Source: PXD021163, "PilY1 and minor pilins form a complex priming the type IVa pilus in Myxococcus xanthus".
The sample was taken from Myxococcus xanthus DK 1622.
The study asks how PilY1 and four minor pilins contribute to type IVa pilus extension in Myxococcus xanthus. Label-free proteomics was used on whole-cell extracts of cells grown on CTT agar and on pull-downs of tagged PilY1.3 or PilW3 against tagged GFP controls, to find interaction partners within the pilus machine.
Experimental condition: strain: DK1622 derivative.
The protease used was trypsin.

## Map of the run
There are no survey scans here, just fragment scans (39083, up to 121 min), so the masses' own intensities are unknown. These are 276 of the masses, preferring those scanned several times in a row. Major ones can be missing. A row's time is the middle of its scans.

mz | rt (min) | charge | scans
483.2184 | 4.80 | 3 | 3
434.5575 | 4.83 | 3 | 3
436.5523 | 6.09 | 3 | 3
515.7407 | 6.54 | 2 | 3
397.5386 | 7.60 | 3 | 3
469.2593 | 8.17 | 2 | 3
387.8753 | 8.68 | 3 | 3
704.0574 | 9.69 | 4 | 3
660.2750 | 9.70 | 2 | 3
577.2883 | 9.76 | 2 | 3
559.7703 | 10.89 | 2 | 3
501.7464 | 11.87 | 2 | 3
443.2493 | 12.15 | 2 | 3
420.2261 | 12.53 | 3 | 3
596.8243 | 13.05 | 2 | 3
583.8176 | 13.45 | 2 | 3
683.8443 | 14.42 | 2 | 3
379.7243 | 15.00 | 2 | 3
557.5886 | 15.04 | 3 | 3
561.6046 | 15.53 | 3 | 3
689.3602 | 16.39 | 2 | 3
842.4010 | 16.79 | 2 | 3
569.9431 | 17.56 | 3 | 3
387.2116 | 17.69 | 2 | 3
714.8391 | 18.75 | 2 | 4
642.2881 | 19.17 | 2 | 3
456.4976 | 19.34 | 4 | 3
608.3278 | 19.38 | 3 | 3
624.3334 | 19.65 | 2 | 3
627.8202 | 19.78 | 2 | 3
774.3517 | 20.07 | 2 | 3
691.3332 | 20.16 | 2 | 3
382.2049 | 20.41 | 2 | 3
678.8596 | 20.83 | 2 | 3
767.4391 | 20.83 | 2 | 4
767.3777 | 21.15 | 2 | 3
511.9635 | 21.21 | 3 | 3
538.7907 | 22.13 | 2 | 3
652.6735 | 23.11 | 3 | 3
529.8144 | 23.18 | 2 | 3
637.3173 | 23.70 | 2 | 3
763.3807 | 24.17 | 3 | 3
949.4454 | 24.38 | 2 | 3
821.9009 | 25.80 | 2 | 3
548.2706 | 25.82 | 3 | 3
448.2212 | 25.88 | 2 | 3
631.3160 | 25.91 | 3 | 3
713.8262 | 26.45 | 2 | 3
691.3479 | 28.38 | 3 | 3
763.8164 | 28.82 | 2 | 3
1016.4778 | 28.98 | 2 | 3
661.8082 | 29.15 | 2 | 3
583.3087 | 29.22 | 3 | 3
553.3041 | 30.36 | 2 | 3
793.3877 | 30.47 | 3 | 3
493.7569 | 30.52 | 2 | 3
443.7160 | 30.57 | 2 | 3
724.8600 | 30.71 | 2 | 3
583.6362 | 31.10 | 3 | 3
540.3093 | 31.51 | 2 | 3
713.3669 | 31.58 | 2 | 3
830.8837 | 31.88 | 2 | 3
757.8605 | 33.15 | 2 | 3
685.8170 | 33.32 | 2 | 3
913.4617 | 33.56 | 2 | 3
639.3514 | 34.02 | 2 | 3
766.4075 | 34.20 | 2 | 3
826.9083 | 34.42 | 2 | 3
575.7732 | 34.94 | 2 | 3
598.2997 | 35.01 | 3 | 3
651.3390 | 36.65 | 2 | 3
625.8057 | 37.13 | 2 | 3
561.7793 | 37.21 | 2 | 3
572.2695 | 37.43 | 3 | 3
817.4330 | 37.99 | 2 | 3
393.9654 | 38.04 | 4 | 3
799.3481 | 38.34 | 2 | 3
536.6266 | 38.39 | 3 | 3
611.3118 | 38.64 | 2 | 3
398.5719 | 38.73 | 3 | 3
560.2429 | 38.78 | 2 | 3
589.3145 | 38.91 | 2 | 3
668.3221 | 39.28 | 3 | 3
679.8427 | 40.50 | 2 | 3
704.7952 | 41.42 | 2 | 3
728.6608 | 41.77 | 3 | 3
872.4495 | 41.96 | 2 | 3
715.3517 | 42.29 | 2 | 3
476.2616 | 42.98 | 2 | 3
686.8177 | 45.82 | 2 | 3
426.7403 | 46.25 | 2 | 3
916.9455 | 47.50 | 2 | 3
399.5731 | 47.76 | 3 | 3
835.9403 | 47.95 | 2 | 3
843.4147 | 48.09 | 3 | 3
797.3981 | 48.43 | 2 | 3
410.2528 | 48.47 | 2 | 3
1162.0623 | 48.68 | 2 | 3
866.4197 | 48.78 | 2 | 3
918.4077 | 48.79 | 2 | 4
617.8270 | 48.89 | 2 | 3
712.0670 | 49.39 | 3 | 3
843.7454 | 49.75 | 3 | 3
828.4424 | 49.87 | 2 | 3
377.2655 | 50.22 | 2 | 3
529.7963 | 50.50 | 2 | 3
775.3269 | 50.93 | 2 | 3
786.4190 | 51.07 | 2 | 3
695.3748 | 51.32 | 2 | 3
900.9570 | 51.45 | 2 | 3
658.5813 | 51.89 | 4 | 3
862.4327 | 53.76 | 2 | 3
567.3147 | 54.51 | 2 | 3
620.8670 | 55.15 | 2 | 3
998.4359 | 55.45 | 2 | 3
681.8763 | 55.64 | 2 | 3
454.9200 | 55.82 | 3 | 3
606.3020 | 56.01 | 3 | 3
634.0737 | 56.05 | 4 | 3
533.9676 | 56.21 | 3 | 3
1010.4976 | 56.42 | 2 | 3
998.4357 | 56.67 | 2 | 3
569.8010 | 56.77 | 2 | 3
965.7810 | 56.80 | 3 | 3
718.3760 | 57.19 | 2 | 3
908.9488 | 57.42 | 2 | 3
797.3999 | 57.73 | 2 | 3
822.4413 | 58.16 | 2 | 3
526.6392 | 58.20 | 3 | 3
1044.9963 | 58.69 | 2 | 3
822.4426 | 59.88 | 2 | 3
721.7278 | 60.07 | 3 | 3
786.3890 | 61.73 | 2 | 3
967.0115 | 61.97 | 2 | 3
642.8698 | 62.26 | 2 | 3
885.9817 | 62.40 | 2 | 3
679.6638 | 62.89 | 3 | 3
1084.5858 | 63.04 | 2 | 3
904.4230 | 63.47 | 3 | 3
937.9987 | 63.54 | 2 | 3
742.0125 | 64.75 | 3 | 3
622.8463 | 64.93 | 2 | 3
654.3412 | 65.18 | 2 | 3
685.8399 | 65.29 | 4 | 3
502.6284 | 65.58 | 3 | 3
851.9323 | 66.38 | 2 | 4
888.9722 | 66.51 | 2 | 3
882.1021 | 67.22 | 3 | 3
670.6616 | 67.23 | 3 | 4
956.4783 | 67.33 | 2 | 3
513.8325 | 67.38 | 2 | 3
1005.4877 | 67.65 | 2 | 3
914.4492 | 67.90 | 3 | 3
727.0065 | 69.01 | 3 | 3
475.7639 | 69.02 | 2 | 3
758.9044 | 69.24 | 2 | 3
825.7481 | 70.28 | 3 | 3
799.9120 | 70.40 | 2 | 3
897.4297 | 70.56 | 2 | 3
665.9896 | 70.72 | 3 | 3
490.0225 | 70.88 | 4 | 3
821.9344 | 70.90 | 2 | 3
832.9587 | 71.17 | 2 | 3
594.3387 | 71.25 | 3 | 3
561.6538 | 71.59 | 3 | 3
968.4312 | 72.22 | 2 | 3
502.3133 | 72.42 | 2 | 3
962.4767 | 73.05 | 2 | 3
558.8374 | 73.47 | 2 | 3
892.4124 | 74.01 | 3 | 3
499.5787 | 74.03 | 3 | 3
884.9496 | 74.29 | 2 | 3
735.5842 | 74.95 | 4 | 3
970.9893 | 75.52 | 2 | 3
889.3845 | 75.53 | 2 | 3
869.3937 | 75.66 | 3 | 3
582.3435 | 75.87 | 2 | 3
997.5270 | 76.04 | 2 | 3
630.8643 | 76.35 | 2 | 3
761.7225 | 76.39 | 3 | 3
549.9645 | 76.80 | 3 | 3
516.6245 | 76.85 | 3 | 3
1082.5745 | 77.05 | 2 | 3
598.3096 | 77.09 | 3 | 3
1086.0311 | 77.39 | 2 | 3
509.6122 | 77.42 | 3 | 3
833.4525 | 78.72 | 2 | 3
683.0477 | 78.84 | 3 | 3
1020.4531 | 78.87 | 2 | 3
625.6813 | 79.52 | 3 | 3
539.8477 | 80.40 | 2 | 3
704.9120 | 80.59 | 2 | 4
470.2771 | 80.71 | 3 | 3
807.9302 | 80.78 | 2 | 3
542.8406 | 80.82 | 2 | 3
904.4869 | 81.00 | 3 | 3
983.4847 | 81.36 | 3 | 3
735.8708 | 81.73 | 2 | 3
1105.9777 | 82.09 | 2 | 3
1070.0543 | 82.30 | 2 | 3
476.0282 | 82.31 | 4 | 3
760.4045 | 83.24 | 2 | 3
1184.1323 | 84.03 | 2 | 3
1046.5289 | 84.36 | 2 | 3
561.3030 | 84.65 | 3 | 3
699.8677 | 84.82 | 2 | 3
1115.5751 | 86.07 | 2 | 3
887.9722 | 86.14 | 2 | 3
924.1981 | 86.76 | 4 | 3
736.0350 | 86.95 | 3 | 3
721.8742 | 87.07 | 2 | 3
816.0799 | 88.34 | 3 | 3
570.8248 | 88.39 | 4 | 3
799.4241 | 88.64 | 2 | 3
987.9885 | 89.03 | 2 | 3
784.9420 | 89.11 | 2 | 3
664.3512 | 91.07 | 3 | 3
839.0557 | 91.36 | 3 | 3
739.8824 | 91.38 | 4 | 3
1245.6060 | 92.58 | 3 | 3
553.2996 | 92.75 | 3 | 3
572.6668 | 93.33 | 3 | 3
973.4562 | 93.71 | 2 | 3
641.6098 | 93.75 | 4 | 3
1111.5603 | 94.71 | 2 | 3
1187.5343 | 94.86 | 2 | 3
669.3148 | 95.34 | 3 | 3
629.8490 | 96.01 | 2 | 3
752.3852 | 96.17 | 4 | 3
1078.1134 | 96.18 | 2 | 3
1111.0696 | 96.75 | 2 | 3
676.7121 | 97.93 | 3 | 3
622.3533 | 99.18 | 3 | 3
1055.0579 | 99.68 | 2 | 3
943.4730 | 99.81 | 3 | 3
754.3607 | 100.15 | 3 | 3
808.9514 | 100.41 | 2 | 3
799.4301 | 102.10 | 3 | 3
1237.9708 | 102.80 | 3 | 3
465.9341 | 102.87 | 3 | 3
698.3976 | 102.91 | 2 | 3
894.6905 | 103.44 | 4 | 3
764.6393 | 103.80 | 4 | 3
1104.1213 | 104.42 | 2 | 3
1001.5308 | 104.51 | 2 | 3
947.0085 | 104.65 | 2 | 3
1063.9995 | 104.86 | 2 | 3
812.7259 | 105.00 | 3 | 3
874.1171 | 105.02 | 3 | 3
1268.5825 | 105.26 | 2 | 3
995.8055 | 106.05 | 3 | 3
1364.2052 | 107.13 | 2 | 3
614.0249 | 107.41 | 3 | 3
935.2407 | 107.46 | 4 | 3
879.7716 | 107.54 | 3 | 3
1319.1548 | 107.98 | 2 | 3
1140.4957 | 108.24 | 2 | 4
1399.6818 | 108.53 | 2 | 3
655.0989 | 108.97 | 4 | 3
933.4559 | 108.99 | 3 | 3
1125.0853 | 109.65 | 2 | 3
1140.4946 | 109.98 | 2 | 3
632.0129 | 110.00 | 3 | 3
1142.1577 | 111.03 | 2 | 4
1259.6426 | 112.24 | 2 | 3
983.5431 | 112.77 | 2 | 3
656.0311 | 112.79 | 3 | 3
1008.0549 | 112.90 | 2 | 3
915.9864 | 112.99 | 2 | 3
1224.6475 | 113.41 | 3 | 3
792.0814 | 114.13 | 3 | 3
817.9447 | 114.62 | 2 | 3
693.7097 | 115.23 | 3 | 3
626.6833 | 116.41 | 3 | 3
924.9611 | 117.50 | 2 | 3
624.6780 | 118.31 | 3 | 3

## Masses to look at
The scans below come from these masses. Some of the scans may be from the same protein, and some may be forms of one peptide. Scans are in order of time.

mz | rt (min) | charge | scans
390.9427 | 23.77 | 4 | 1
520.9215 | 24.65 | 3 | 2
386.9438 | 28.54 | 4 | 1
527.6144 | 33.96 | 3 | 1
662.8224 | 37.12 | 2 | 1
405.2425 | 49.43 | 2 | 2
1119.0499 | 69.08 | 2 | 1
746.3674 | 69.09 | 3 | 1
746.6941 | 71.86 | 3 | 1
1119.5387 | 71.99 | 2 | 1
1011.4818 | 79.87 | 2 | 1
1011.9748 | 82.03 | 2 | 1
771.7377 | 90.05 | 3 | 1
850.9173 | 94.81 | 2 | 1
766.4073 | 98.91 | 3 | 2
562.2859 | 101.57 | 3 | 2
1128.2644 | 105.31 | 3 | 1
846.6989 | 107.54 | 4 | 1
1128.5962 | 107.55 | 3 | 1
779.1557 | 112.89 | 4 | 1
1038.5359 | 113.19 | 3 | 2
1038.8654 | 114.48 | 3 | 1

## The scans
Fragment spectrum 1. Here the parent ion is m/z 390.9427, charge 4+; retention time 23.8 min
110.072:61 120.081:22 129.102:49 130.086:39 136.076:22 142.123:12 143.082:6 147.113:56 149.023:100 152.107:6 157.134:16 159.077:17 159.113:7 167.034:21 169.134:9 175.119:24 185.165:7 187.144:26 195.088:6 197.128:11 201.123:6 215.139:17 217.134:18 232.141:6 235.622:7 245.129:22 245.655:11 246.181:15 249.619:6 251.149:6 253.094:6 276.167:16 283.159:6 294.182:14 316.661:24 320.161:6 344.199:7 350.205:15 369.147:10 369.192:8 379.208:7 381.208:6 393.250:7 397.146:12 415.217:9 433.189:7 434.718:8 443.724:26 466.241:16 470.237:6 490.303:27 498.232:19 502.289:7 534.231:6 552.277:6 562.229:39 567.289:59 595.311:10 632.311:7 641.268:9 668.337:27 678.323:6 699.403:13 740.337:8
Interpretation: M(ox)REELGSDHPFVK
How sure: 0.99
From: Dipeptidyl-peptidase (MXAN_3774, Q1D5W7)
Ion assignments: y_1 (147.11) | y_2 (246.18) | y_3 (393.25) | y_3^2 (197.13) | y_4 (490.30) | y_4^2 (245.66) | y_7^2 (415.22) | y_8^2 (443.72) | b_3 (433.19) | b_4 (562.23) | y_1-H2O (129.10) | y_1-NH3 (130.09) | y_8-H2O^2 (434.72) | b_4-CH4SO (498.23) | a_4 (534.23) | PFV internal (344.20) | GSDH internal (397.15) | H immonium (110.07) | F immonium (120.08)
Probable second peptide in the scan: LTTSFGR (2+), giving y_1 (175.12) | b_2 (215.14) | y_2 (232.14) | y_3 (379.21) | y_4 (466.24) | y_5 (567.29) | y_6 (668.34)

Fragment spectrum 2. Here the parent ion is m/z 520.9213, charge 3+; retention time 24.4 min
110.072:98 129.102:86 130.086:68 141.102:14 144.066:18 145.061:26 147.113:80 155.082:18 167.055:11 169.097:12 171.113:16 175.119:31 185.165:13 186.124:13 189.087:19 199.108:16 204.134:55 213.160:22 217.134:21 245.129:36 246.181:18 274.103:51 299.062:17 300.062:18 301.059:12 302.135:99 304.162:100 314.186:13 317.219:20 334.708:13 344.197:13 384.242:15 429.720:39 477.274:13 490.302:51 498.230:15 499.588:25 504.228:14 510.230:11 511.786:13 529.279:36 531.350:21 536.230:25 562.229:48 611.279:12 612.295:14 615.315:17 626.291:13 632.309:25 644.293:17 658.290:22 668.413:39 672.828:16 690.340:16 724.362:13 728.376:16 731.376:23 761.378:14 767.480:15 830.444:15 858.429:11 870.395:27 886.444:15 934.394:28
Same neutral mass as scan 1, at another charge. The peaks in common include scan 1's b_4, y_1, y_2 and y_4.
Interpretation: M(ox)REELGSDHPFVK
How sure: 0.99
From: Dipeptidyl-peptidase (MXAN_3774, Q1D5W7)
Ion assignments: y_1 (147.11) | y_2 (246.18) | y_4 (490.30) | y_5^2 (314.19) | y_8 (886.44) | b_4 (562.23) | b_8 (934.39) | b_9^2 (536.23) | b_11^2 (658.29) | y_1-H2O (129.10) | y_1-NH3 (130.09) | b_4-CH4SO (498.23) | b_8-CH4SO (870.40) | prec-CH4SO^3 (499.59) | PFV internal (344.20) | H immonium (110.07)
Probable second peptide in the scan: SGEVHTLLGK (2+), giving b_2 (145.06) | y_2 (204.13) | b_3 (274.10) | y_3 (317.22) | b_5 (510.23) | y_5 (531.35) | b_6 (611.28) | y_6 (668.41) | b_7 (724.36) | y_7 (767.48)

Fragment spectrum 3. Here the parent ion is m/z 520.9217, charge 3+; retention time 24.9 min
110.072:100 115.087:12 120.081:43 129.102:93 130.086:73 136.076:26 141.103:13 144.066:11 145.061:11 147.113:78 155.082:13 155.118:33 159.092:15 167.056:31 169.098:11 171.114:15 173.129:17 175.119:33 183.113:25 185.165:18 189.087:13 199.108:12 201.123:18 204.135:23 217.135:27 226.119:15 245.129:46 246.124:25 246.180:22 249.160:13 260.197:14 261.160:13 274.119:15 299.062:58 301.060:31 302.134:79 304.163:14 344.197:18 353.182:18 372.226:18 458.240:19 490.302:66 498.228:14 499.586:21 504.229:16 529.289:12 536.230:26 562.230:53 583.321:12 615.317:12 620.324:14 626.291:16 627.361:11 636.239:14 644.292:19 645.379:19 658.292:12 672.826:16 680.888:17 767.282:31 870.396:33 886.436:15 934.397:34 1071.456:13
Same precursor as scan 2. The peaks in common include scan 2's b_4, b_8, b_9^2, b_11^2, y_1, y_2, y_4 and y_8.
Interpretation: M(ox)REELGSDHPFVK
How sure: 0.99
From: Dipeptidyl-peptidase (MXAN_3774, Q1D5W7)
Ion assignments: y_1 (147.11) | y_2 (246.18) | y_4 (490.30) | y_5 (627.36) | y_8 (886.44) | b_4 (562.23) | b_8 (934.40) | b_9 (1071.46) | b_9^2 (536.23) | b_11^2 (658.29) | y_1-H2O (129.10) | y_1-NH3 (130.09) | b_4-CH4SO (498.23) | b_8-CH4SO (870.40) | prec-CH4SO^3 (499.59) | PFV internal (344.20) | H immonium (110.07) | F immonium (120.08)

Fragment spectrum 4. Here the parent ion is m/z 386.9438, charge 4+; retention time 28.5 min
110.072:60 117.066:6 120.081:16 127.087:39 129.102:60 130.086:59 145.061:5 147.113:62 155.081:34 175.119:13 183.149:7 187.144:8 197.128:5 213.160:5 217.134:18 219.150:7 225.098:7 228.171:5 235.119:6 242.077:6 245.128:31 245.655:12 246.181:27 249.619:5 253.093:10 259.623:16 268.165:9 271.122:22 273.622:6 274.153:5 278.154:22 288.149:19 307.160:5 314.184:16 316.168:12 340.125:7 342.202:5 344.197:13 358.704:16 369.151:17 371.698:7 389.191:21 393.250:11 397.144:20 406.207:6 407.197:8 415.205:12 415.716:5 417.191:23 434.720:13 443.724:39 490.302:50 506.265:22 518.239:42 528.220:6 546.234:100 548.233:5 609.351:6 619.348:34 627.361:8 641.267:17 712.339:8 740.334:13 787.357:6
Against scan 1, the neutral mass is about 16.00 Da lighter. Shared peaks include that scan's y_1, y_2, y_3, y_3^2, y_4, y_4^2 and y_8^2. Shifted by that mass: that scan's b_3 to 417.19, b_4 to 546.23.
Interpretation: MREELGSDHPFVK
How sure: 0.99
From: Dipeptidyl-peptidase (MXAN_3774, Q1D5W7)
Ion assignments: y_1 (147.11) | y_2 (246.18) | y_3 (393.25) | y_3^2 (197.13) | y_4 (490.30) | y_4^2 (245.66) | y_5 (627.36) | y_5^2 (314.18) | y_6^2 (371.70) | y_8^2 (443.72) | b_2 (288.15) | b_3 (417.19) | b_4 (546.23) | b_4^2 (273.62) | y_1-H2O (129.10) | y_1-NH3 (130.09) | y_2-H2O (228.17) | y_7-H2O^2 (406.21) | y_8-H2O^2 (434.72) | b_2-NH3 (271.12) | b_4-H2O (528.22) | a_4 (518.24) | GS-CO internal (117.07) | GS internal (145.06) | PF-CO internal (217.13) | DH-CO internal (225.10) | HP internal (235.12) | PF internal (245.13) | DH internal (253.09) | SDH internal (340.13) | PFV internal (344.20) | GSDH internal (397.14) | H immonium (110.07) | F immonium (120.08)
Probable second peptide in the scan: GPLVEMK (2+), giving b_2 (155.08) | b_3 (268.17) | y_2 (278.15) | y_3 (407.20) | y_4 (506.27) | y_5 (619.35)

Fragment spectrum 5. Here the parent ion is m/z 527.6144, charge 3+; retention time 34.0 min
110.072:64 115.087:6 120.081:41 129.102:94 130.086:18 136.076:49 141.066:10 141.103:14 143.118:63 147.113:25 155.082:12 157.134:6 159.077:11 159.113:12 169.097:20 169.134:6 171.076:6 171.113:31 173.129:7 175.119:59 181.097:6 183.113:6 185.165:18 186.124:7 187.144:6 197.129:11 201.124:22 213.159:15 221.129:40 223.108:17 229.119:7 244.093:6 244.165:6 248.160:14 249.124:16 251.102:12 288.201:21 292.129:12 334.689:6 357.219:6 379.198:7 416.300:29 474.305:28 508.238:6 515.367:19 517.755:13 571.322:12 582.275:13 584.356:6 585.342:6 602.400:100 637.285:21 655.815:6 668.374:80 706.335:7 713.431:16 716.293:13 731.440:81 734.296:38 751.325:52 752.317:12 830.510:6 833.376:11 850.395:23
Interpretation: KSYEENVESVIRK
How sure: 0.99
From: Dipeptidyl-peptidase (MXAN_3774, Q1D5W7)
Ion assignments: y_1 (147.11) | y_3 (416.30) | y_4 (515.37) | y_5 (602.40) | y_6 (731.44) | y_7 (830.51) | b_3 (379.20) | b_4 (508.24) | b_5 (637.29) | b_6 (751.33) | b_7 (850.40) | y_1-H2O (129.10) | y_1-NH3 (130.09) | y_6-H2O (713.43) | y_6-H2O^2 (357.22) | b_3-H2O^2 (181.10) | b_6-NH3 (734.30) | b_7-NH3 (833.38) | Y immonium (136.08)

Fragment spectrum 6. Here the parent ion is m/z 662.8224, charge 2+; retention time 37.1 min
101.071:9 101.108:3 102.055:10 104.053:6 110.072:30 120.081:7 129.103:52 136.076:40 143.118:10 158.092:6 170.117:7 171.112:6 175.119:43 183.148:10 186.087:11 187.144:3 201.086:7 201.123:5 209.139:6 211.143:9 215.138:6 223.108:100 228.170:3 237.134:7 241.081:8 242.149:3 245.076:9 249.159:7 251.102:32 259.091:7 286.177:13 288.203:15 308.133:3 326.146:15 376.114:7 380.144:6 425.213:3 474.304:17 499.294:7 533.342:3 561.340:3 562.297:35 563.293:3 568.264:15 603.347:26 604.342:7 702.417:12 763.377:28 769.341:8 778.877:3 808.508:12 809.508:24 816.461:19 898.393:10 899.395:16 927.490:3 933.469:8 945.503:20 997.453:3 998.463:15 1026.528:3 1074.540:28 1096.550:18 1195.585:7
Interpretation: SYEENVESVIR
How sure: 0.99
From: Dipeptidyl-peptidase (MXAN_3774, Q1D5W7)
Ion assignments: y_1 (175.12) | y_2 (288.20) | y_4 (474.30) | y_5 (603.35) | y_6 (702.42) | y_7 (816.46) | y_8 (945.50) | y_9 (1074.54) | b_2 (251.10) | b_3 (380.14) | y_1-NH3 (158.09) | y_8-H2O (927.49) | a_2 (223.11) | EE-H2O internal (241.08) | EE internal (259.09) | E immonium (102.06) | Y immonium (136.08)

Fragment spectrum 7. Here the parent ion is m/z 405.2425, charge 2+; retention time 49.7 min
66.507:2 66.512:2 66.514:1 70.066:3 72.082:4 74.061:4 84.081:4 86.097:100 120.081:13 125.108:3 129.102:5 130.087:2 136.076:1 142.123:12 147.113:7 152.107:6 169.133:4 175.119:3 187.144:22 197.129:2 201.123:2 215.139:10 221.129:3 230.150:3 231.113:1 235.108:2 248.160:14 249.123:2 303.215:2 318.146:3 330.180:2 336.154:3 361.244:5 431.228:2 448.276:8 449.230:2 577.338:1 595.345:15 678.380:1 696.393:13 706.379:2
Interpretation: LTFSLTK
How sure: 0.99
From: Dipeptidyl-peptidase (MXAN_3774, Q1D5W7)
Ion assignments: y_1 (147.11) | y_2 (248.16) | y_3 (361.24) | y_4 (448.28) | y_5 (595.35) | y_6 (696.39) | b_2 (215.14) | y_1-H2O (129.10) | y_1-NH3 (130.09) | y_2-H2O (230.15) | y_5-H2O (577.34) | y_6-H2O (678.38) | b_2-H2O (197.13) | b_4-H2O (431.23) | a_2 (187.14) | SL internal (201.12) | TF-CO internal (221.13) | TF-H2O internal (231.11) | FS internal (235.11) | TF internal (249.12) | TFS-H2O internal (318.15) | TFS internal (336.15) | T immonium (74.06) | K-NH3 immonium (84.08) | L/I immonium (86.10) | F immonium (120.08)

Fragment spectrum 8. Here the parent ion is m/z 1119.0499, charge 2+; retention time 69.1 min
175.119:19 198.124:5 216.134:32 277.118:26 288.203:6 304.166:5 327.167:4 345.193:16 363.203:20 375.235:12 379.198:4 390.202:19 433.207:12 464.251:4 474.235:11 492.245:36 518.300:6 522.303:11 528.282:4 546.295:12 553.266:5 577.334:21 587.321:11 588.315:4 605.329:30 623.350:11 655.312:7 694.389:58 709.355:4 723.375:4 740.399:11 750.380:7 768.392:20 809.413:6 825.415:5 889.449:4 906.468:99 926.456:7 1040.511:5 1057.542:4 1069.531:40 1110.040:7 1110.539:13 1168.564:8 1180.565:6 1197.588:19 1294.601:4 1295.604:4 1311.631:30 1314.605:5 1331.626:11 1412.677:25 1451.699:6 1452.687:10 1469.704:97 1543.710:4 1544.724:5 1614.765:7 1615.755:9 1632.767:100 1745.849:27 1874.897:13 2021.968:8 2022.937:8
Interpretation: SKFEIYGTNQYPDATFSLR
How sure: 0.99
From: Dipeptidyl-peptidase (MXAN_3774, Q1D5W7)
Ion assignments: y_1 (175.12) | y_2 (288.20) | y_3 (375.24) | y_4 (522.30) | y_5 (623.35) | y_6 (694.39) | y_7 (809.41) | y_8 (906.47) | y_9 (1069.53) | y_10 (1197.59) | y_11 (1311.63) | y_12 (1412.68) | y_13 (1469.70) | y_14 (1632.77) | y_15 (1745.85) | y_16 (1874.90) | y_17 (2021.97) | b_2 (216.13) | b_3 (363.20) | b_4 (492.25) | b_5 (605.33) | b_6 (768.39) | b_7 (825.42) | b_8 (926.46) | b_9 (1040.51) | b_10 (1168.56) | b_11 (1331.63) | b_13 (1543.71) | y_8-NH3 (889.45) | y_10-NH3 (1180.57) | y_11-NH3 (1294.60) | y_13-H2O (1451.70) | y_13-NH3 (1452.69) | b_2-H2O (198.12) | b_3-H2O (345.19) | b_4-H2O (474.24) | b_5-H2O (587.32) | b_6-H2O (750.38) | b_11-NH3 (1314.61) | a_4 (464.25) | a_5 (577.33) | a_6 (740.40) | prec-H2O^2 (1110.04) | prec-NH3^2 (1110.54) | FE internal (277.12) | FEI internal (390.20) | KFEI internal (518.30) | FEIY internal (553.27) | y_11-NH3+i (1295.60) | b_13+i (1544.72)

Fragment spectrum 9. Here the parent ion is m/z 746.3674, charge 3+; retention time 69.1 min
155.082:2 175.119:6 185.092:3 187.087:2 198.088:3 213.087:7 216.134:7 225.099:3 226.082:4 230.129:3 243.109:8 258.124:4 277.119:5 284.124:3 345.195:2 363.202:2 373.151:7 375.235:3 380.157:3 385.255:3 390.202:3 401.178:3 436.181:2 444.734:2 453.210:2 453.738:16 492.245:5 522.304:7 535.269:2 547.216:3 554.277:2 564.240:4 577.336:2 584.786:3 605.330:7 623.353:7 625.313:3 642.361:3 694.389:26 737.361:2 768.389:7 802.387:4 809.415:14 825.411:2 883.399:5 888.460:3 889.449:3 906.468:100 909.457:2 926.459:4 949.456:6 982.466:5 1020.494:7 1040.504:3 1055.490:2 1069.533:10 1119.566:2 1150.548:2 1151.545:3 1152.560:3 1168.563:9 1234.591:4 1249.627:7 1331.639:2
Same neutral mass as scan 8, in a different charge state and at about the same time. Recurring here: that scan's y_1, y_3, y_4, y_5, y_6, y_7, y_8 and y_9.
Interpretation: SKFEIYGTNQYPDATFSLR
How sure: 0.99
From: Dipeptidyl-peptidase (MXAN_3774, Q1D5W7)
Ion assignments: y_1 (175.12) | y_3 (375.24) | y_4 (522.30) | y_5 (623.35) | y_6 (694.39) | y_7 (809.42) | y_8 (906.47) | y_8^2 (453.74) | y_9 (1069.53) | y_9^2 (535.27) | b_2 (216.13) | b_3 (363.20) | b_4 (492.25) | b_5 (605.33) | b_6 (768.39) | b_7 (825.41) | b_8 (926.46) | b_9 (1040.50) | b_10 (1168.56) | b_10^2 (584.79) | y_8-H2O (888.46) | y_8-NH3 (889.45) | y_8-H2O^2 (444.73) | b_3-H2O (345.20) | b_10-H2O (1150.55) | b_10-NH3 (1151.55) | a_5 (577.34) | PD-CO internal (185.09) | PD internal (213.09) | FE internal (277.12) | PDA internal (284.12) | FEI internal (390.20) | GTNQ internal (401.18) | YGTN internal (436.18)
Probable second peptide in the scan: QNPGLVDVDMTFR (2+), giving b_2 (243.11) | y_4 (554.28) | y_7 (883.40) | y_8 (982.47) | y_11 (1249.63)

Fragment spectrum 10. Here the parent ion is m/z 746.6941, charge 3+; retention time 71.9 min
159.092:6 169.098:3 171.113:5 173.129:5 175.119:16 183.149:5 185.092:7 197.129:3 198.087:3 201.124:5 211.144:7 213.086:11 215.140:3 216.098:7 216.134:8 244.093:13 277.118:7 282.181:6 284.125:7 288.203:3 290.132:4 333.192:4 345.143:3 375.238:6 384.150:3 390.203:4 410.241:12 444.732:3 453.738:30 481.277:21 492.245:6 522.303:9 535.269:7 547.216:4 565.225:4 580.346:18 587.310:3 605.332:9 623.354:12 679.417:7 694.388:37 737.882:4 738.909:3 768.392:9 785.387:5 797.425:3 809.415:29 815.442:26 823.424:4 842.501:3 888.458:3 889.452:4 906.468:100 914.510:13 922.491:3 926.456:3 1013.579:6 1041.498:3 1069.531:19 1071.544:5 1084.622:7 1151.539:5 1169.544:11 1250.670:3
Compared with scan 8, the neutral mass is about 0.98 Da heavier. Shared peaks include scan 8's y_2, y_3, y_4, y_5, y_6, y_7, y_8 and y_9. Shifted by that mass: scan 8's b_9 to 1041.50, b_10 to 1169.54.
Interpretation: SKFEIYGTN(deam)QYPDATFSLR
How sure: 0.95
From: Dipeptidyl-peptidase (MXAN_3774, Q1D5W7)
Ion assignments: y_1 (175.12) | y_2 (288.20) | y_3 (375.24) | y_4 (522.30) | y_5 (623.35) | y_6 (694.39) | y_7 (809.42) | y_8 (906.47) | y_8^2 (453.74) | y_9 (1069.53) | y_9^2 (535.27) | b_2 (216.13) | b_4 (492.25) | b_5 (605.33) | b_6 (768.39) | b_8 (926.46) | b_9 (1041.50) | b_10 (1169.54) | y_8-H2O (888.46) | y_8-H2O^2 (444.73) | b_10-H2O (1151.54) | SL-CO internal (173.13) | PD-CO internal (185.09) | SL internal (201.12) | PD internal (213.09) | N(deam)Q-CO internal (216.10) | N(deam)Q internal (244.09) | FE internal (277.12) | PDA internal (284.13) | TN(deam)Q internal (345.14) | FEI internal (390.20)

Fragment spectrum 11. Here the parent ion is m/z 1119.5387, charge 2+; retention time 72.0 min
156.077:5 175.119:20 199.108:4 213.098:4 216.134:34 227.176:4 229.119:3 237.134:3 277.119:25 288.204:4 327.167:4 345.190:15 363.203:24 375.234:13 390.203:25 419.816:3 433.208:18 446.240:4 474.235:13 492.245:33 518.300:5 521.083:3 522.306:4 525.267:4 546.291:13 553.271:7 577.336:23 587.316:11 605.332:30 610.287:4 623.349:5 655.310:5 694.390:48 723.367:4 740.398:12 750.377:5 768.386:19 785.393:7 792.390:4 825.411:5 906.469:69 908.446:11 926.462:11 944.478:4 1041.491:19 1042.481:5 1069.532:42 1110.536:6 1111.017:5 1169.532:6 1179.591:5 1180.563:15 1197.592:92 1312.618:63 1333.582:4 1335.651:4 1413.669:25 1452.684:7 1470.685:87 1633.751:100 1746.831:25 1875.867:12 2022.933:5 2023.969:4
The same neutral mass as scan 10, in a different charge state and at about the same time. Recurring here: that scan's y_1, y_2, y_3, y_4, y_5, y_6, y_8 and y_9.
Interpretation: SKFEIYGTN(deam)QYPDATFSLR
How sure: 0.99
From: Dipeptidyl-peptidase (MXAN_3774, Q1D5W7)
Ion assignments: y_1 (175.12) | y_2 (288.20) | y_3 (375.23) | y_4 (522.31) | y_5 (623.35) | y_6 (694.39) | y_8 (906.47) | y_9 (1069.53) | y_10 (1197.59) | y_11 (1312.62) | y_12 (1413.67) | y_13 (1470.69) | y_14 (1633.75) | y_15 (1746.83) | y_16 (1875.87) | y_17 (2022.93) | b_2 (216.13) | b_3 (363.20) | b_4 (492.25) | b_5 (605.33) | b_6 (768.39) | b_7 (825.41) | b_8 (926.46) | b_9 (1041.49) | y_7-NH3 (792.39) | y_10-H2O (1179.59) | y_10-NH3 (1180.56) | y_13-H2O (1452.68) | b_2-NH3 (199.11) | b_3-H2O (345.19) | b_4-H2O (474.24) | b_5-H2O (587.32) | b_6-H2O (750.38) | b_8-H2O (908.45) | a_5 (577.34) | a_6 (740.40) | prec-H2O^2 (1110.54) | prec-NH3^2 (1111.02) | FE internal (277.12) | FEI internal (390.20) | KFEI internal (518.30)

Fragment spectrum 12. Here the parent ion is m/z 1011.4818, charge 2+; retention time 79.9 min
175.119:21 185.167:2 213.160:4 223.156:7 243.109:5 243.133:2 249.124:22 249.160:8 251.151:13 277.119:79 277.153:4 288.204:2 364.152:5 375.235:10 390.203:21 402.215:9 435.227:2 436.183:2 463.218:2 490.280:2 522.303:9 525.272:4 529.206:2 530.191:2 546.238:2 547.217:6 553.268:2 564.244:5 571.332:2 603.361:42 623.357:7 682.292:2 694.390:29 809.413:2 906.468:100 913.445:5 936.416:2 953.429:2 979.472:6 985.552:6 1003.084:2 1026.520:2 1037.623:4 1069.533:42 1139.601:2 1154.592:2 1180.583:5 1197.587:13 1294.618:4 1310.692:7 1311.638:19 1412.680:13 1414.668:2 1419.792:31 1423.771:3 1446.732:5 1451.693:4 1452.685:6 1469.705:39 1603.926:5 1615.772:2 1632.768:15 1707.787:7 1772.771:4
Relative to scan 9, this peptide measures about 215.13 Da lighter. The peaks in common include that scan's y_1, y_3, y_4, y_5, y_6, y_7, y_8 and y_9. Moved by the same mass: that scan's b_4 to 277.12 (b_2 here), b_5 to 390.20 (b_3 here), b_6 to 553.27 (b_4 here), b_10 to 953.43 (b_8 here).
Interpretation: FEIYGTNQYPDATFSLR
How sure: 0.99
From: Dipeptidyl-peptidase (MXAN_3774, Q1D5W7)
Ion assignments: y_1 (175.12) | y_2 (288.20) | y_3 (375.24) | y_4 (522.30) | y_5 (623.36) | y_6 (694.39) | y_7 (809.41) | y_8 (906.47) | y_9 (1069.53) | y_10 (1197.59) | y_11 (1311.64) | y_12 (1412.68) | y_13 (1469.71) | y_14 (1632.77) | b_2 (277.12) | b_3 (390.20) | b_4 (553.27) | b_8 (953.43) | y_11-NH3 (1294.62) | y_13-H2O (1451.69) | y_13-NH3 (1452.69) | b_8-NH3 (936.42) | a_2 (249.12) | a_4 (525.27) | NQ internal (243.11) | EI internal (243.13) | IY-CO internal (249.16) | IY internal (277.15) | IYGT internal (435.23) | YGTN internal (436.18) | EIYG internal (463.22)

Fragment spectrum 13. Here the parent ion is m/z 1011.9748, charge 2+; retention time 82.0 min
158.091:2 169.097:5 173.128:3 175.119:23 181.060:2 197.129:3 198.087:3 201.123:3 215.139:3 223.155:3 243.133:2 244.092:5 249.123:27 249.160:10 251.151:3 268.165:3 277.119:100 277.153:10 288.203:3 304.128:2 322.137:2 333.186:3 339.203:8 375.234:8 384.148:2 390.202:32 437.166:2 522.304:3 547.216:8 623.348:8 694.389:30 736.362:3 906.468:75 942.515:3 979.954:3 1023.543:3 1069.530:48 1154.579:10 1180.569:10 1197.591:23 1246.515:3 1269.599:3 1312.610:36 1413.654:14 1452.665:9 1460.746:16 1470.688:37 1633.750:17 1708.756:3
Compared with scan 12, the neutral mass is about 0.99 Da heavier. Shared peaks include that scan's y_2, y_3, y_4, y_5, y_6, y_8, y_9 and y_10. Shifted by that mass: that scan's y_11 to 1312.61, y_12 to 1413.65, y_13 to 1470.69, y_14 to 1633.75.
Interpretation: FEIYGTN(deam)QYPDATFSLR
How sure: 0.99
From: Dipeptidyl-peptidase (MXAN_3774, Q1D5W7)
Ion assignments: y_1 (175.12) | y_2 (288.20) | y_3 (375.23) | y_4 (522.30) | y_5 (623.35) | y_6 (694.39) | y_8 (906.47) | y_9 (1069.53) | y_10 (1197.59) | y_11 (1312.61) | y_12 (1413.65) | y_13 (1470.69) | y_14 (1633.75) | b_2 (277.12) | b_3 (390.20) | y_1-NH3 (158.09) | y_10-NH3 (1180.57) | y_13-H2O (1452.67) | a_2 (249.12) | SL-CO internal (173.13) | SL internal (201.12) | EI-CO internal (215.14) | EI internal (243.13) | N(deam)Q internal (244.09) | IY-CO internal (249.16) | IY internal (277.15) | YGT-H2O internal (304.13) | YGT internal (322.14) | YGTN(deam) internal (437.17)

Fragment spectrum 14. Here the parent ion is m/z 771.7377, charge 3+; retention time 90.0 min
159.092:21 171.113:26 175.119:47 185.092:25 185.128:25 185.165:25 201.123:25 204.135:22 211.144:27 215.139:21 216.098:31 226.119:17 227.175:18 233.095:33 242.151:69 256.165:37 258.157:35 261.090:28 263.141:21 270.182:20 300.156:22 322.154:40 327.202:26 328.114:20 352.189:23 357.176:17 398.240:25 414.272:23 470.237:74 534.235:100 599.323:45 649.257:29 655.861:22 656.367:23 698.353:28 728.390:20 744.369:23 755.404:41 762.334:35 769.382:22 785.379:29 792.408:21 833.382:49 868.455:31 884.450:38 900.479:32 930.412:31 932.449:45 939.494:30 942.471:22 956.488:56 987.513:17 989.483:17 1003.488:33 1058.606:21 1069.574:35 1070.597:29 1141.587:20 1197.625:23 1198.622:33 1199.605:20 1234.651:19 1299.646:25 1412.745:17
Interpretation: AAIAASKDPMIQLAVALDPDM(ox)R
How sure: 0.99
From: Dipeptidyl-peptidase (MXAN_3774, Q1D5W7)
Ion assignments: y_1 (175.12) | y_2 (322.15) | y_4 (534.24) | y_5 (649.26) | y_7 (833.38) | y_8 (932.45) | y_9 (1003.49) | b_3 (256.17) | b_4 (327.20) | b_5 (398.24) | b_8 (728.39) | b_10 (956.49) | b_11 (1069.57) | b_12 (1197.63) | b_12^2 (599.32) | b_13^2 (655.86) | y_2-CH4SO (258.16) | y_7-CH4SO (769.38) | y_8-CH4SO (868.46) | y_9-CH4SO (939.49) | b_10-NH3^2 (470.24) | b_20-H2O^2 (987.51) | AVA internal (242.15) | ALD internal (300.16) | DPD internal (328.11) | b_13^2+i (656.37) | b_12+i (1198.62)

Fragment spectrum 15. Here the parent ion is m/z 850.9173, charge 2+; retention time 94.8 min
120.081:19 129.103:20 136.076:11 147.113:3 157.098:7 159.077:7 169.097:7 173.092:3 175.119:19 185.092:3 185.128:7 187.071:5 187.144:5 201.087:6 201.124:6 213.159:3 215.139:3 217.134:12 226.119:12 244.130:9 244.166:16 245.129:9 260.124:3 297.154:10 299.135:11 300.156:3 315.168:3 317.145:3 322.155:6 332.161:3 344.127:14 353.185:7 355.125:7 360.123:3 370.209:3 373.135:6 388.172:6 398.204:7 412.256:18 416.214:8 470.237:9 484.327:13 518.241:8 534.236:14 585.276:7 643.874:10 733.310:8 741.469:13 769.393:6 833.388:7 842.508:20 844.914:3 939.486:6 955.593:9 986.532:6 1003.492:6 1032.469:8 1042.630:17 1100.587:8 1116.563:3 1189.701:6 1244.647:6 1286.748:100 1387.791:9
Relative to scan 14, this peptide measures about 612.37 Da lighter. Recurring here: scan 14's y_1, y_2, y_4, y_7 and y_9.
Interpretation: DPMIQLAVALDPDM(ox)R
How sure: 0.90
From: Dipeptidyl-peptidase (MXAN_3774, Q1D5W7)
Ion assignments: y_1 (175.12) | y_2 (322.16) | y_4 (534.24) | y_7 (833.39) | y_9 (1003.49) | y_10 (1116.56) | y_11 (1244.65) | b_3 (344.13) | b_5 (585.28) | b_7 (769.39) | b_9 (939.49) | y_4-CH4SO (470.24) | a_2 (185.09)
Probable second peptide in the scan: GVSATPFSLTGSLPLVR (2+), giving b_2 (157.10) | b_3 (244.13) | b_4 (315.17) | b_5 (416.21) | y_4 (484.33) | y_7 (741.47) | y_8 (842.51) | y_9 (955.59) | y_10 (1042.63) | y_11 (1189.70) | y_12 (1286.75) | y_13 (1387.79)

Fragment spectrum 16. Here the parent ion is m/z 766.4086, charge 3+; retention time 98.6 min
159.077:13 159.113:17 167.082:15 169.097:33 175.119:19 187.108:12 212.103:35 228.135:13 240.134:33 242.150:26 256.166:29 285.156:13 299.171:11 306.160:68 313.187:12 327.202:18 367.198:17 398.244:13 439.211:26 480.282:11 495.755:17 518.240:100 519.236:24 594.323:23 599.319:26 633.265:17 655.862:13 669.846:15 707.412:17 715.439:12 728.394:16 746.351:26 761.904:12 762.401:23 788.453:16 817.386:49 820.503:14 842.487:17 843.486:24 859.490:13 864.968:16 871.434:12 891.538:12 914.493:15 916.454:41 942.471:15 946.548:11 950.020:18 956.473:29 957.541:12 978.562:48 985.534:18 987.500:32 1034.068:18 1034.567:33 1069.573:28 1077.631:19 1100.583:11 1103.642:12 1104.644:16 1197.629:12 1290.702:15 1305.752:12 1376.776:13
Against scan 14, this peptide measures about 15.99 Da lighter. Shared peaks include that scan's b_4, b_5, b_8, b_11, b_12, b_12^2, b_13^2 and y_1. Shifted by that mass: that scan's y_2 to 306.16, y_4 to 518.24, y_5 to 633.27, y_7 to 817.39, y_8 to 916.45.
Interpretation: AAIAASKDPMIQLAVALDPDMR
How sure: 0.99
From: Dipeptidyl-peptidase (MXAN_3774, Q1D5W7)
Ion assignments: y_1 (175.12) | y_2 (306.16) | y_4 (518.24) | y_5 (633.27) | y_6 (746.35) | y_7 (817.39) | y_8 (916.45) | y_9 (987.50) | y_10 (1100.58) | b_3 (256.17) | b_4 (327.20) | b_5 (398.24) | b_8 (728.39) | b_11 (1069.57) | b_12 (1197.63) | b_12^2 (599.32) | b_13^2 (655.86) | AVA internal (242.15) | QLA internal (313.19)

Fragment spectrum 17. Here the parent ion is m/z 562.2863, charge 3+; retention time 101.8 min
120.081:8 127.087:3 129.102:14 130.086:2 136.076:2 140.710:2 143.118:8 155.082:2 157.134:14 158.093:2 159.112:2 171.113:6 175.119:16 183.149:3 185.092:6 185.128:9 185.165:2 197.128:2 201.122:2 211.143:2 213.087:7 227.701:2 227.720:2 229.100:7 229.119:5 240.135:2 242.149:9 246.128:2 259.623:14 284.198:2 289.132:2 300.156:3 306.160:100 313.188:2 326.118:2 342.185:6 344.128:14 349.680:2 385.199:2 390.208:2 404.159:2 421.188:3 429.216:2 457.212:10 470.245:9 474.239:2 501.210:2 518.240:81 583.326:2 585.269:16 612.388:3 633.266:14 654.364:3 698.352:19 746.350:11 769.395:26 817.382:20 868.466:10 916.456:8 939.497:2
Compared with scan 15, the neutral mass is about 15.98 Da lighter. The peaks in common include scan 15's b_3, b_5, b_7, b_9 and y_1. Moved by the same mass: that scan's y_4 to 518.24.
Interpretation: DPMIQLAVALDPDMR
How sure: 0.99
From: Dipeptidyl-peptidase (MXAN_3774, Q1D5W7)
Ion assignments: y_1 (175.12) | y_2 (306.16) | y_3 (421.19) | y_4 (518.24) | y_4^2 (259.62) | y_5 (633.27) | y_6 (746.35) | y_7 (817.38) | y_8 (916.46) | b_2 (213.09) | b_3 (344.13) | b_4 (457.21) | b_5 (585.27) | b_6 (698.35) | b_7 (769.40) | b_8 (868.47) | b_9 (939.50) | y_1-NH3 (158.09) | y_2-NH3 (289.13) | y_3-NH3 (404.16) | y_4-NH3 (501.21) | b_3-H2O (326.12) | a_2 (185.09) | a_4 (429.22) | AV-CO internal (143.12) | LA-CO internal (157.13) | AV internal (171.11) | LA internal (185.13) | LD-CO internal (201.12) | PM internal (229.10) | LD internal (229.12) | IQ internal (242.15) | LAV internal (284.20) | ALD internal (300.16) | QLA internal (313.19) | PMI internal (342.19) | PMIQ internal (470.25) | PMIQL internal (583.33) | PMIQLA internal (654.36)

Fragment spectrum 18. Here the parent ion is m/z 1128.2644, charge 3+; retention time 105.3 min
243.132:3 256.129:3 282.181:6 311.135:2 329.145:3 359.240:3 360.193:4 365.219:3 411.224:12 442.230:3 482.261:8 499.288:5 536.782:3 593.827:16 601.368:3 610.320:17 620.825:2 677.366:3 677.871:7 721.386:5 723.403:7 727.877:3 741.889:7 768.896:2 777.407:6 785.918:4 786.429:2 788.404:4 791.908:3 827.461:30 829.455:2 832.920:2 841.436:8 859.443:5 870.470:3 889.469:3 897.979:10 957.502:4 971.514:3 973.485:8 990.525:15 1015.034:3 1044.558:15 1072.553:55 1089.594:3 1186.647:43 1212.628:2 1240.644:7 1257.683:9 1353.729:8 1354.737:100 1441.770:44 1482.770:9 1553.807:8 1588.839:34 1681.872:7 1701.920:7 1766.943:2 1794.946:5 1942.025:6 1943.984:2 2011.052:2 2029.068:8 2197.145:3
Interpretation: LREFNQANVPALEAQLFSPAPVYPELEIAR
How sure: 0.99
From: Dipeptidyl-peptidase (MXAN_3774, Q1D5W7)
Ion assignments: y_3 (359.24) | y_5 (601.37) | y_7 (827.46) | y_8 (990.53) | y_9 (1089.59) | y_10 (1186.65) | y_10^2 (593.83) | y_11 (1257.68) | y_12 (1354.74) | y_12^2 (677.87) | y_13 (1441.77) | y_13^2 (721.39) | y_14 (1588.84) | y_15 (1701.92) | b_6 (788.40) | b_7 (859.44) | b_8 (973.49) | b_9 (1072.55) | b_9^2 (536.78) | b_11 (1240.64) | b_11^2 (620.83) | b_12 (1353.73) | b_12^2 (677.37) | b_13 (1482.77) | b_13^2 (741.89) | b_14 (1553.81) | b_14^2 (777.41) | b_15 (1681.87) | b_15^2 (841.44) | b_16 (1794.95) | b_16^2 (897.98) | b_17 (1942.03) | b_17^2 (971.51) | b_18 (2029.07) | b_18^2 (1015.03) | b_20 (2197.15) | y_14-H2O^2 (785.92) | b_14-NH3^2 (768.90) | b_15-NH3^2 (832.92) | b_16-NH3^2 (889.47) | b_18-H2O (2011.05) | a_9 (1044.56) | LE internal (243.13) | SPA internal (256.13) | PAL internal (282.18) | EAQ-H2O internal (311.14) | EAQ internal (329.15) | PVY internal (360.19) | PAPV internal (365.22) | PALE internal (411.22) | LEAQ internal (442.23) | PALEA internal (482.26) | PALEAQ internal (610.32)

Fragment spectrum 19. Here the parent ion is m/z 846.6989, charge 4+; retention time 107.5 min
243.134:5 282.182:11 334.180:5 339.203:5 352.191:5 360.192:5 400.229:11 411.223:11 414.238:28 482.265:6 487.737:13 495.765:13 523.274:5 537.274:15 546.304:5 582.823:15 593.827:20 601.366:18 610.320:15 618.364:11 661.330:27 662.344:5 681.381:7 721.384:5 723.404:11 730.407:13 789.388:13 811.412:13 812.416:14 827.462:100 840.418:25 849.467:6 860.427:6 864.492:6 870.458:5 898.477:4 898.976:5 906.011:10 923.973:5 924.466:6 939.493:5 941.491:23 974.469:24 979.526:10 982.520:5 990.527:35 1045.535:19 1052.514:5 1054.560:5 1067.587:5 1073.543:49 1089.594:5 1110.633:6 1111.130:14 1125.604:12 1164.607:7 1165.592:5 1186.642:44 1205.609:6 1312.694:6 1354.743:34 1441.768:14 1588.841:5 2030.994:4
Relative to scan 18, the neutral mass is about 1.00 Da heavier. The peaks in common include that scan's y_8, y_9, y_10, y_10^2, y_12, y_13, y_13^2 and y_14. Moved by the same mass, divided by the ion's charge: that scan's b_6 to 789.39, b_7 to 860.43, b_8 to 974.47, b_9 to 1073.54, b_9^2 to 537.27.
Interpretation: LREFN(deam)QANVPALEAQLFSPAPVYPELEIAR
How sure: 0.98
From: Dipeptidyl-peptidase (MXAN_3774, Q1D5W7)
Ion assignments: y_5 (601.37) | y_6 (730.41) | y_7 (827.46) | y_7^2 (414.24) | y_8 (990.53) | y_8^2 (495.77) | y_9 (1089.59) | y_10 (1186.64) | y_10^2 (593.83) | y_12 (1354.74) | y_13 (1441.77) | y_13^2 (721.38) | y_14 (1588.84) | b_4 (546.30) | b_5 (661.33) | b_6 (789.39) | b_7 (860.43) | b_8 (974.47) | b_8^2 (487.74) | b_9 (1073.54) | b_9^2 (537.27) | b_16^2 (898.48) | LE internal (243.13) | PAL internal (282.18) | PVY internal (360.19) | PALE internal (411.22) | PALEA internal (482.27) | PALEAQ internal (610.32) | b_16^2+i (898.98)

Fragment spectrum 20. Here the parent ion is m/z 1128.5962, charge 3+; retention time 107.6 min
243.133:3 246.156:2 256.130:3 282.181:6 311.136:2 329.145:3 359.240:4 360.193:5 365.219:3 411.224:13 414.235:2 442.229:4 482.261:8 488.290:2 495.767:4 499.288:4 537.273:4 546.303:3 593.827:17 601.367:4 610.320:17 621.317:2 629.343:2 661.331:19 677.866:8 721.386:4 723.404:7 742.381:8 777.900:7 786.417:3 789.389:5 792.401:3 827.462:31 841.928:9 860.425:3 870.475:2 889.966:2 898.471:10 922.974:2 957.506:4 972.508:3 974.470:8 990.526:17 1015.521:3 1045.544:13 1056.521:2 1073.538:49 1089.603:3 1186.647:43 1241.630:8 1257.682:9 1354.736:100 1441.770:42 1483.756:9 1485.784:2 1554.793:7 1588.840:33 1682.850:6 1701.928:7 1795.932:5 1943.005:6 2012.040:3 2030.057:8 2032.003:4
The same neutral mass as scan 19, at another charge and at about the same time. The peaks in common include that scan's y_8, y_8^2, y_9, y_10, y_10^2, y_13, y_13^2 and y_14.
Interpretation: LREFN(deam)QANVPALEAQLFSPAPVYPELEIAR
How sure: 0.98
From: Dipeptidyl-peptidase (MXAN_3774, Q1D5W7)
Ion assignments: y_2 (246.16) | y_3 (359.24) | y_5 (601.37) | y_7 (827.46) | y_7^2 (414.24) | y_8 (990.53) | y_8^2 (495.77) | y_9 (1089.60) | y_10 (1186.65) | y_10^2 (593.83) | y_11 (1257.68) | y_11^2 (629.34) | y_13 (1441.77) | y_13^2 (721.39) | y_14 (1588.84) | y_15 (1701.93) | b_4 (546.30) | b_5 (661.33) | b_6 (789.39) | b_7 (860.43) | b_8 (974.47) | b_9 (1073.54) | b_9^2 (537.27) | b_11 (1241.63) | b_11^2 (621.32) | b_12^2 (677.87) | b_13 (1483.76) | b_13^2 (742.38) | b_14 (1554.79) | b_14^2 (777.90) | b_15 (1682.85) | b_15^2 (841.93) | b_16 (1795.93) | b_16^2 (898.47) | b_17 (1943.01) | b_18^2 (1015.52) | y_8-H2O (972.51) | b_16-NH3^2 (889.97) | b_18-H2O (2012.04) | a_9 (1045.54) | LE internal (243.13) | SPA internal (256.13) | PAL internal (282.18) | EAQ-H2O internal (311.14) | EAQ internal (329.15) | PVY internal (360.19) | PAPV internal (365.22) | PALE internal (411.22) | LEAQ internal (442.23) | PALEA internal (482.26) | PALEAQ internal (610.32)

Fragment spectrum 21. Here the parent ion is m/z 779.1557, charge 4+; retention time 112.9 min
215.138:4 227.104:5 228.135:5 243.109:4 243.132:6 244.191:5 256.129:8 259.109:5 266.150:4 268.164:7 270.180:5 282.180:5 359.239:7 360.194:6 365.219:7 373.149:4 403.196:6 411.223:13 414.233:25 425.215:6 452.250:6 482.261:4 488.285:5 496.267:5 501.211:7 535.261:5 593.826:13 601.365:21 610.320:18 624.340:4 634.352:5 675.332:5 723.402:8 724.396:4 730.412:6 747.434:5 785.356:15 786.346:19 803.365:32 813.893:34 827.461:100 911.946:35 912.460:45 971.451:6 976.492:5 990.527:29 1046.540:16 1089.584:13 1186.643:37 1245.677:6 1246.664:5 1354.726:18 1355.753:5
Against scan 18, the neutral mass is about 269.18 Da lighter. The peaks in common include scan 18's y_3, y_5, y_7, y_8, y_9, y_10, y_10^2 and y_12. Moved by the same mass: that scan's b_9 to 803.37 (b_7 here), b_11 to 971.45 (b_9 here).
Interpretation: EFNQANVPALEAQLFSPAPVYPELEIAR
How sure: 0.90
From: Dipeptidyl-peptidase (MXAN_3774, Q1D5W7)
Ion assignments: y_3 (359.24) | y_4 (488.29) | y_5 (601.37) | y_6 (730.41) | y_7 (827.46) | y_7^2 (414.23) | y_8 (990.53) | y_9 (1089.58) | y_10 (1186.64) | y_10^2 (593.83) | y_12 (1354.73) | b_7 (803.37) | b_9 (971.45) | b_2-H2O (259.11) | b_3-H2O (373.15) | b_4-H2O (501.21) | b_7-H2O (785.36) | b_7-NH3 (786.35) | LE-CO internal (215.14) | PE internal (227.10) | NQ internal (243.11) | LE internal (243.13) | SPA internal (256.13) | PAP internal (266.15) | VPA internal (268.16) | PAL internal (282.18) | PAPV internal (365.22) | FSPA internal (403.20) | PALE internal (411.22) | PALEA internal (482.26) | PALEAQ internal (610.32)

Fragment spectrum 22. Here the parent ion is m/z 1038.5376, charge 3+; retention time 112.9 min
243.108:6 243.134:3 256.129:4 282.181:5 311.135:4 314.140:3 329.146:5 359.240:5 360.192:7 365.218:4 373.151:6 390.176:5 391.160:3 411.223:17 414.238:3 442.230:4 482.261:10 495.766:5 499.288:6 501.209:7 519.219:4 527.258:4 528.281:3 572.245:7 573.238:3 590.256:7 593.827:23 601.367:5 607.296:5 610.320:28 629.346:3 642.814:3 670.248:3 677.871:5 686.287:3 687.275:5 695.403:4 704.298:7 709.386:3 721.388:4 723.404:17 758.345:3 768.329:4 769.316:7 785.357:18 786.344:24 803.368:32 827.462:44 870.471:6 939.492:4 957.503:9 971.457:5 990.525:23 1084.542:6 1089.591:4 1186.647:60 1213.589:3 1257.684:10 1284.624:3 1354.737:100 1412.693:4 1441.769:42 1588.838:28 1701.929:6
The same neutral mass as scan 21, at another charge and at about the same time. Recurring here: that scan's y_5, y_7, y_7^2, y_8, y_9, y_10, y_10^2 and y_12.
Interpretation: EFNQANVPALEAQLFSPAPVYPELEIAR
How sure: 0.99
From: Dipeptidyl-peptidase (MXAN_3774, Q1D5W7)
Ion assignments: y_3 (359.24) | y_5 (601.37) | y_7 (827.46) | y_7^2 (414.24) | y_8 (990.53) | y_8^2 (495.77) | y_9 (1089.59) | y_10 (1186.65) | y_10^2 (593.83) | y_11 (1257.68) | y_11^2 (629.35) | y_12 (1354.74) | y_12^2 (677.87) | y_13 (1441.77) | y_13^2 (721.39) | y_14 (1588.84) | y_15 (1701.93) | b_3 (391.16) | b_4 (519.22) | b_5 (590.26) | b_6 (704.30) | b_7 (803.37) | b_9 (971.46) | b_10 (1084.54) | b_11 (1213.59) | b_12 (1284.62) | b_13 (1412.69) | b_3-H2O (373.15) | b_4-H2O (501.21) | b_5-H2O (572.25) | b_6-H2O (686.29) | b_6-NH3 (687.28) | b_7-H2O (785.36) | b_7-NH3 (786.34) | NQ internal (243.11) | LE internal (243.13) | SPA internal (256.13) | PAL internal (282.18) | EAQ-H2O internal (311.14) | EAQ internal (329.15) | PVY internal (360.19) | PAPV internal (365.22) | FNQ internal (390.18) | PALE internal (411.22) | LEAQ internal (442.23) | PALEA internal (482.26) | PAPVY internal (528.28) | PALEAQ internal (610.32)

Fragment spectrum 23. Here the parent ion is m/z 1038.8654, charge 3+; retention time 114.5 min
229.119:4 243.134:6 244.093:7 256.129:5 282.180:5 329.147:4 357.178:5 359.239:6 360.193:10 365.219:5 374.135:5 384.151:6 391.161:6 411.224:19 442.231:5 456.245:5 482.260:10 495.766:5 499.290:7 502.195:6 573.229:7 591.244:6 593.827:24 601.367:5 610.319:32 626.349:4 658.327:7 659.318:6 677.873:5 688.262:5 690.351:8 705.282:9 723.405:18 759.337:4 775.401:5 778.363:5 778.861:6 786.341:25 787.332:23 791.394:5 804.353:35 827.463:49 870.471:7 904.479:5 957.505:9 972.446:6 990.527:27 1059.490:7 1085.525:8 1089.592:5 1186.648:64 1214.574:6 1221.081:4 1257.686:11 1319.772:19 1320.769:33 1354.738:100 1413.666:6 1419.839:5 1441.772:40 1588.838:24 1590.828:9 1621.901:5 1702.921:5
Against scan 21, this peptide measures about 0.98 Da heavier. Recurring here: scan 21's y_3, y_5, y_7, y_8, y_9, y_10, y_10^2 and y_12. Shifted by that mass: that scan's b_7 to 804.35, b_9 to 972.45.
Interpretation: EFN(deam)QANVPALEAQLFSPAPVYPELEIAR
How sure: 0.80
Next best: EFNQ(deam)ANVPALEAQLFSPAPVYPELEIAR (prob. 0.15)
Same sequence; the site is what is uncertain.
From: Dipeptidyl-peptidase (MXAN_3774, Q1D5W7)
Ion assignments (best match): y_3 (359.24) | y_5 (601.37) | y_7 (827.46) | y_8 (990.53) | y_8^2 (495.77) | y_9 (1089.59) | y_10 (1186.65) | y_10^2 (593.83) | y_11 (1257.69) | y_12 (1354.74) | y_12^2 (677.87) | y_13 (1441.77) | y_14 (1588.84) | b_5 (591.24) | b_6 (705.28) | b_7 (804.35) | b_9 (972.45) | b_10 (1085.53) | b_11 (1214.57) | b_13 (1413.67) | b_3-H2O (374.14) | b_4-H2O (502.20) | b_5-H2O (573.23) | b_6-NH3 (688.26) | b_7-H2O (786.34) | b_7-NH3 (787.33) | LE internal (243.13) | N(deam)Q internal (244.09) | SPA internal (256.13) | PAL internal (282.18) | EAQ internal (329.15) | PVY internal (360.19) | PAPV internal (365.22) | FN(deam)Q internal (391.16) | PALE internal (411.22) | LEAQ internal (442.23) | PALEA internal (482.26) | PALEAQ internal (610.32)

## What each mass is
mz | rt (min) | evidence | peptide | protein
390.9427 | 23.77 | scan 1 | M(ox)REELGSDHPFVK | Dipeptidyl-peptidase (Q1D5W7)
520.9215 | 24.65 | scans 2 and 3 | M(ox)REELGSDHPFVK | Dipeptidyl-peptidase (Q1D5W7)
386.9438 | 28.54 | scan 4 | MREELGSDHPFVK | Dipeptidyl-peptidase (Q1D5W7)
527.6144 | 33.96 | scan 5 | KSYEENVESVIRK | Dipeptidyl-peptidase (Q1D5W7)
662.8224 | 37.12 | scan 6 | SYEENVESVIR | Dipeptidyl-peptidase (Q1D5W7)
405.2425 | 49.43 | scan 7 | LTFSLTK | Dipeptidyl-peptidase (Q1D5W7)
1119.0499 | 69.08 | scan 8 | SKFEIYGTNQYPDATFSLR | Dipeptidyl-peptidase (Q1D5W7)
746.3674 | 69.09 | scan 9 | SKFEIYGTNQYPDATFSLR | Dipeptidyl-peptidase (Q1D5W7)
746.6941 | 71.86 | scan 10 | SKFEIYGTN(deam)QYPDATFSLR | Dipeptidyl-peptidase (Q1D5W7)
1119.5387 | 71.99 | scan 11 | SKFEIYGTN(deam)QYPDATFSLR | Dipeptidyl-peptidase (Q1D5W7)
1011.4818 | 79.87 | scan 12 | FEIYGTNQYPDATFSLR | Dipeptidyl-peptidase (Q1D5W7)
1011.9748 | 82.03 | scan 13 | FEIYGTN(deam)QYPDATFSLR | Dipeptidyl-peptidase (Q1D5W7)
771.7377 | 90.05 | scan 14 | AAIAASKDPMIQLAVALDPDM(ox)R | Dipeptidyl-peptidase (Q1D5W7)
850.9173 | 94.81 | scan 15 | DPMIQLAVALDPDM(ox)R | Dipeptidyl-peptidase (Q1D5W7)
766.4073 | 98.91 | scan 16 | AAIAASKDPMIQLAVALDPDMR | Dipeptidyl-peptidase (Q1D5W7)
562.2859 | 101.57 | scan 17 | DPMIQLAVALDPDMR | Dipeptidyl-peptidase (Q1D5W7)
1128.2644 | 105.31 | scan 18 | LREFNQANVPALEAQLFSPAPVYPELEIAR | Dipeptidyl-peptidase (Q1D5W7)
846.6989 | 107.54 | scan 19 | LREFN(deam)QANVPALEAQLFSPAPVYPELEIAR | Dipeptidyl-peptidase (Q1D5W7)
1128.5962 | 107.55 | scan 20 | LREFN(deam)QANVPALEAQLFSPAPVYPELEIAR | Dipeptidyl-peptidase (Q1D5W7)
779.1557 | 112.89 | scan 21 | EFNQANVPALEAQLFSPAPVYPELEIAR | Dipeptidyl-peptidase (Q1D5W7)
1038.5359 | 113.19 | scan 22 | EFNQANVPALEAQLFSPAPVYPELEIAR | Dipeptidyl-peptidase (Q1D5W7)
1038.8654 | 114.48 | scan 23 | EFN(deam)QANVPALEAQLFSPAPVYPELEIAR (site uncertain) | Dipeptidyl-peptidase (Q1D5W7)

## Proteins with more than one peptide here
- Scans 1, 2, 3, 4, 5, 6, 7, 8, 9, 10, 11, 12, 13, 14, 15, 16, 17, 18, 19, 20, 21, 22 and 23: 10 peptides of Dipeptidyl-peptidase (MXAN_3774, Q1D5W7). These scans cover residues 422-471, 507-528, 532-544 and 552-570 of its 714 residues.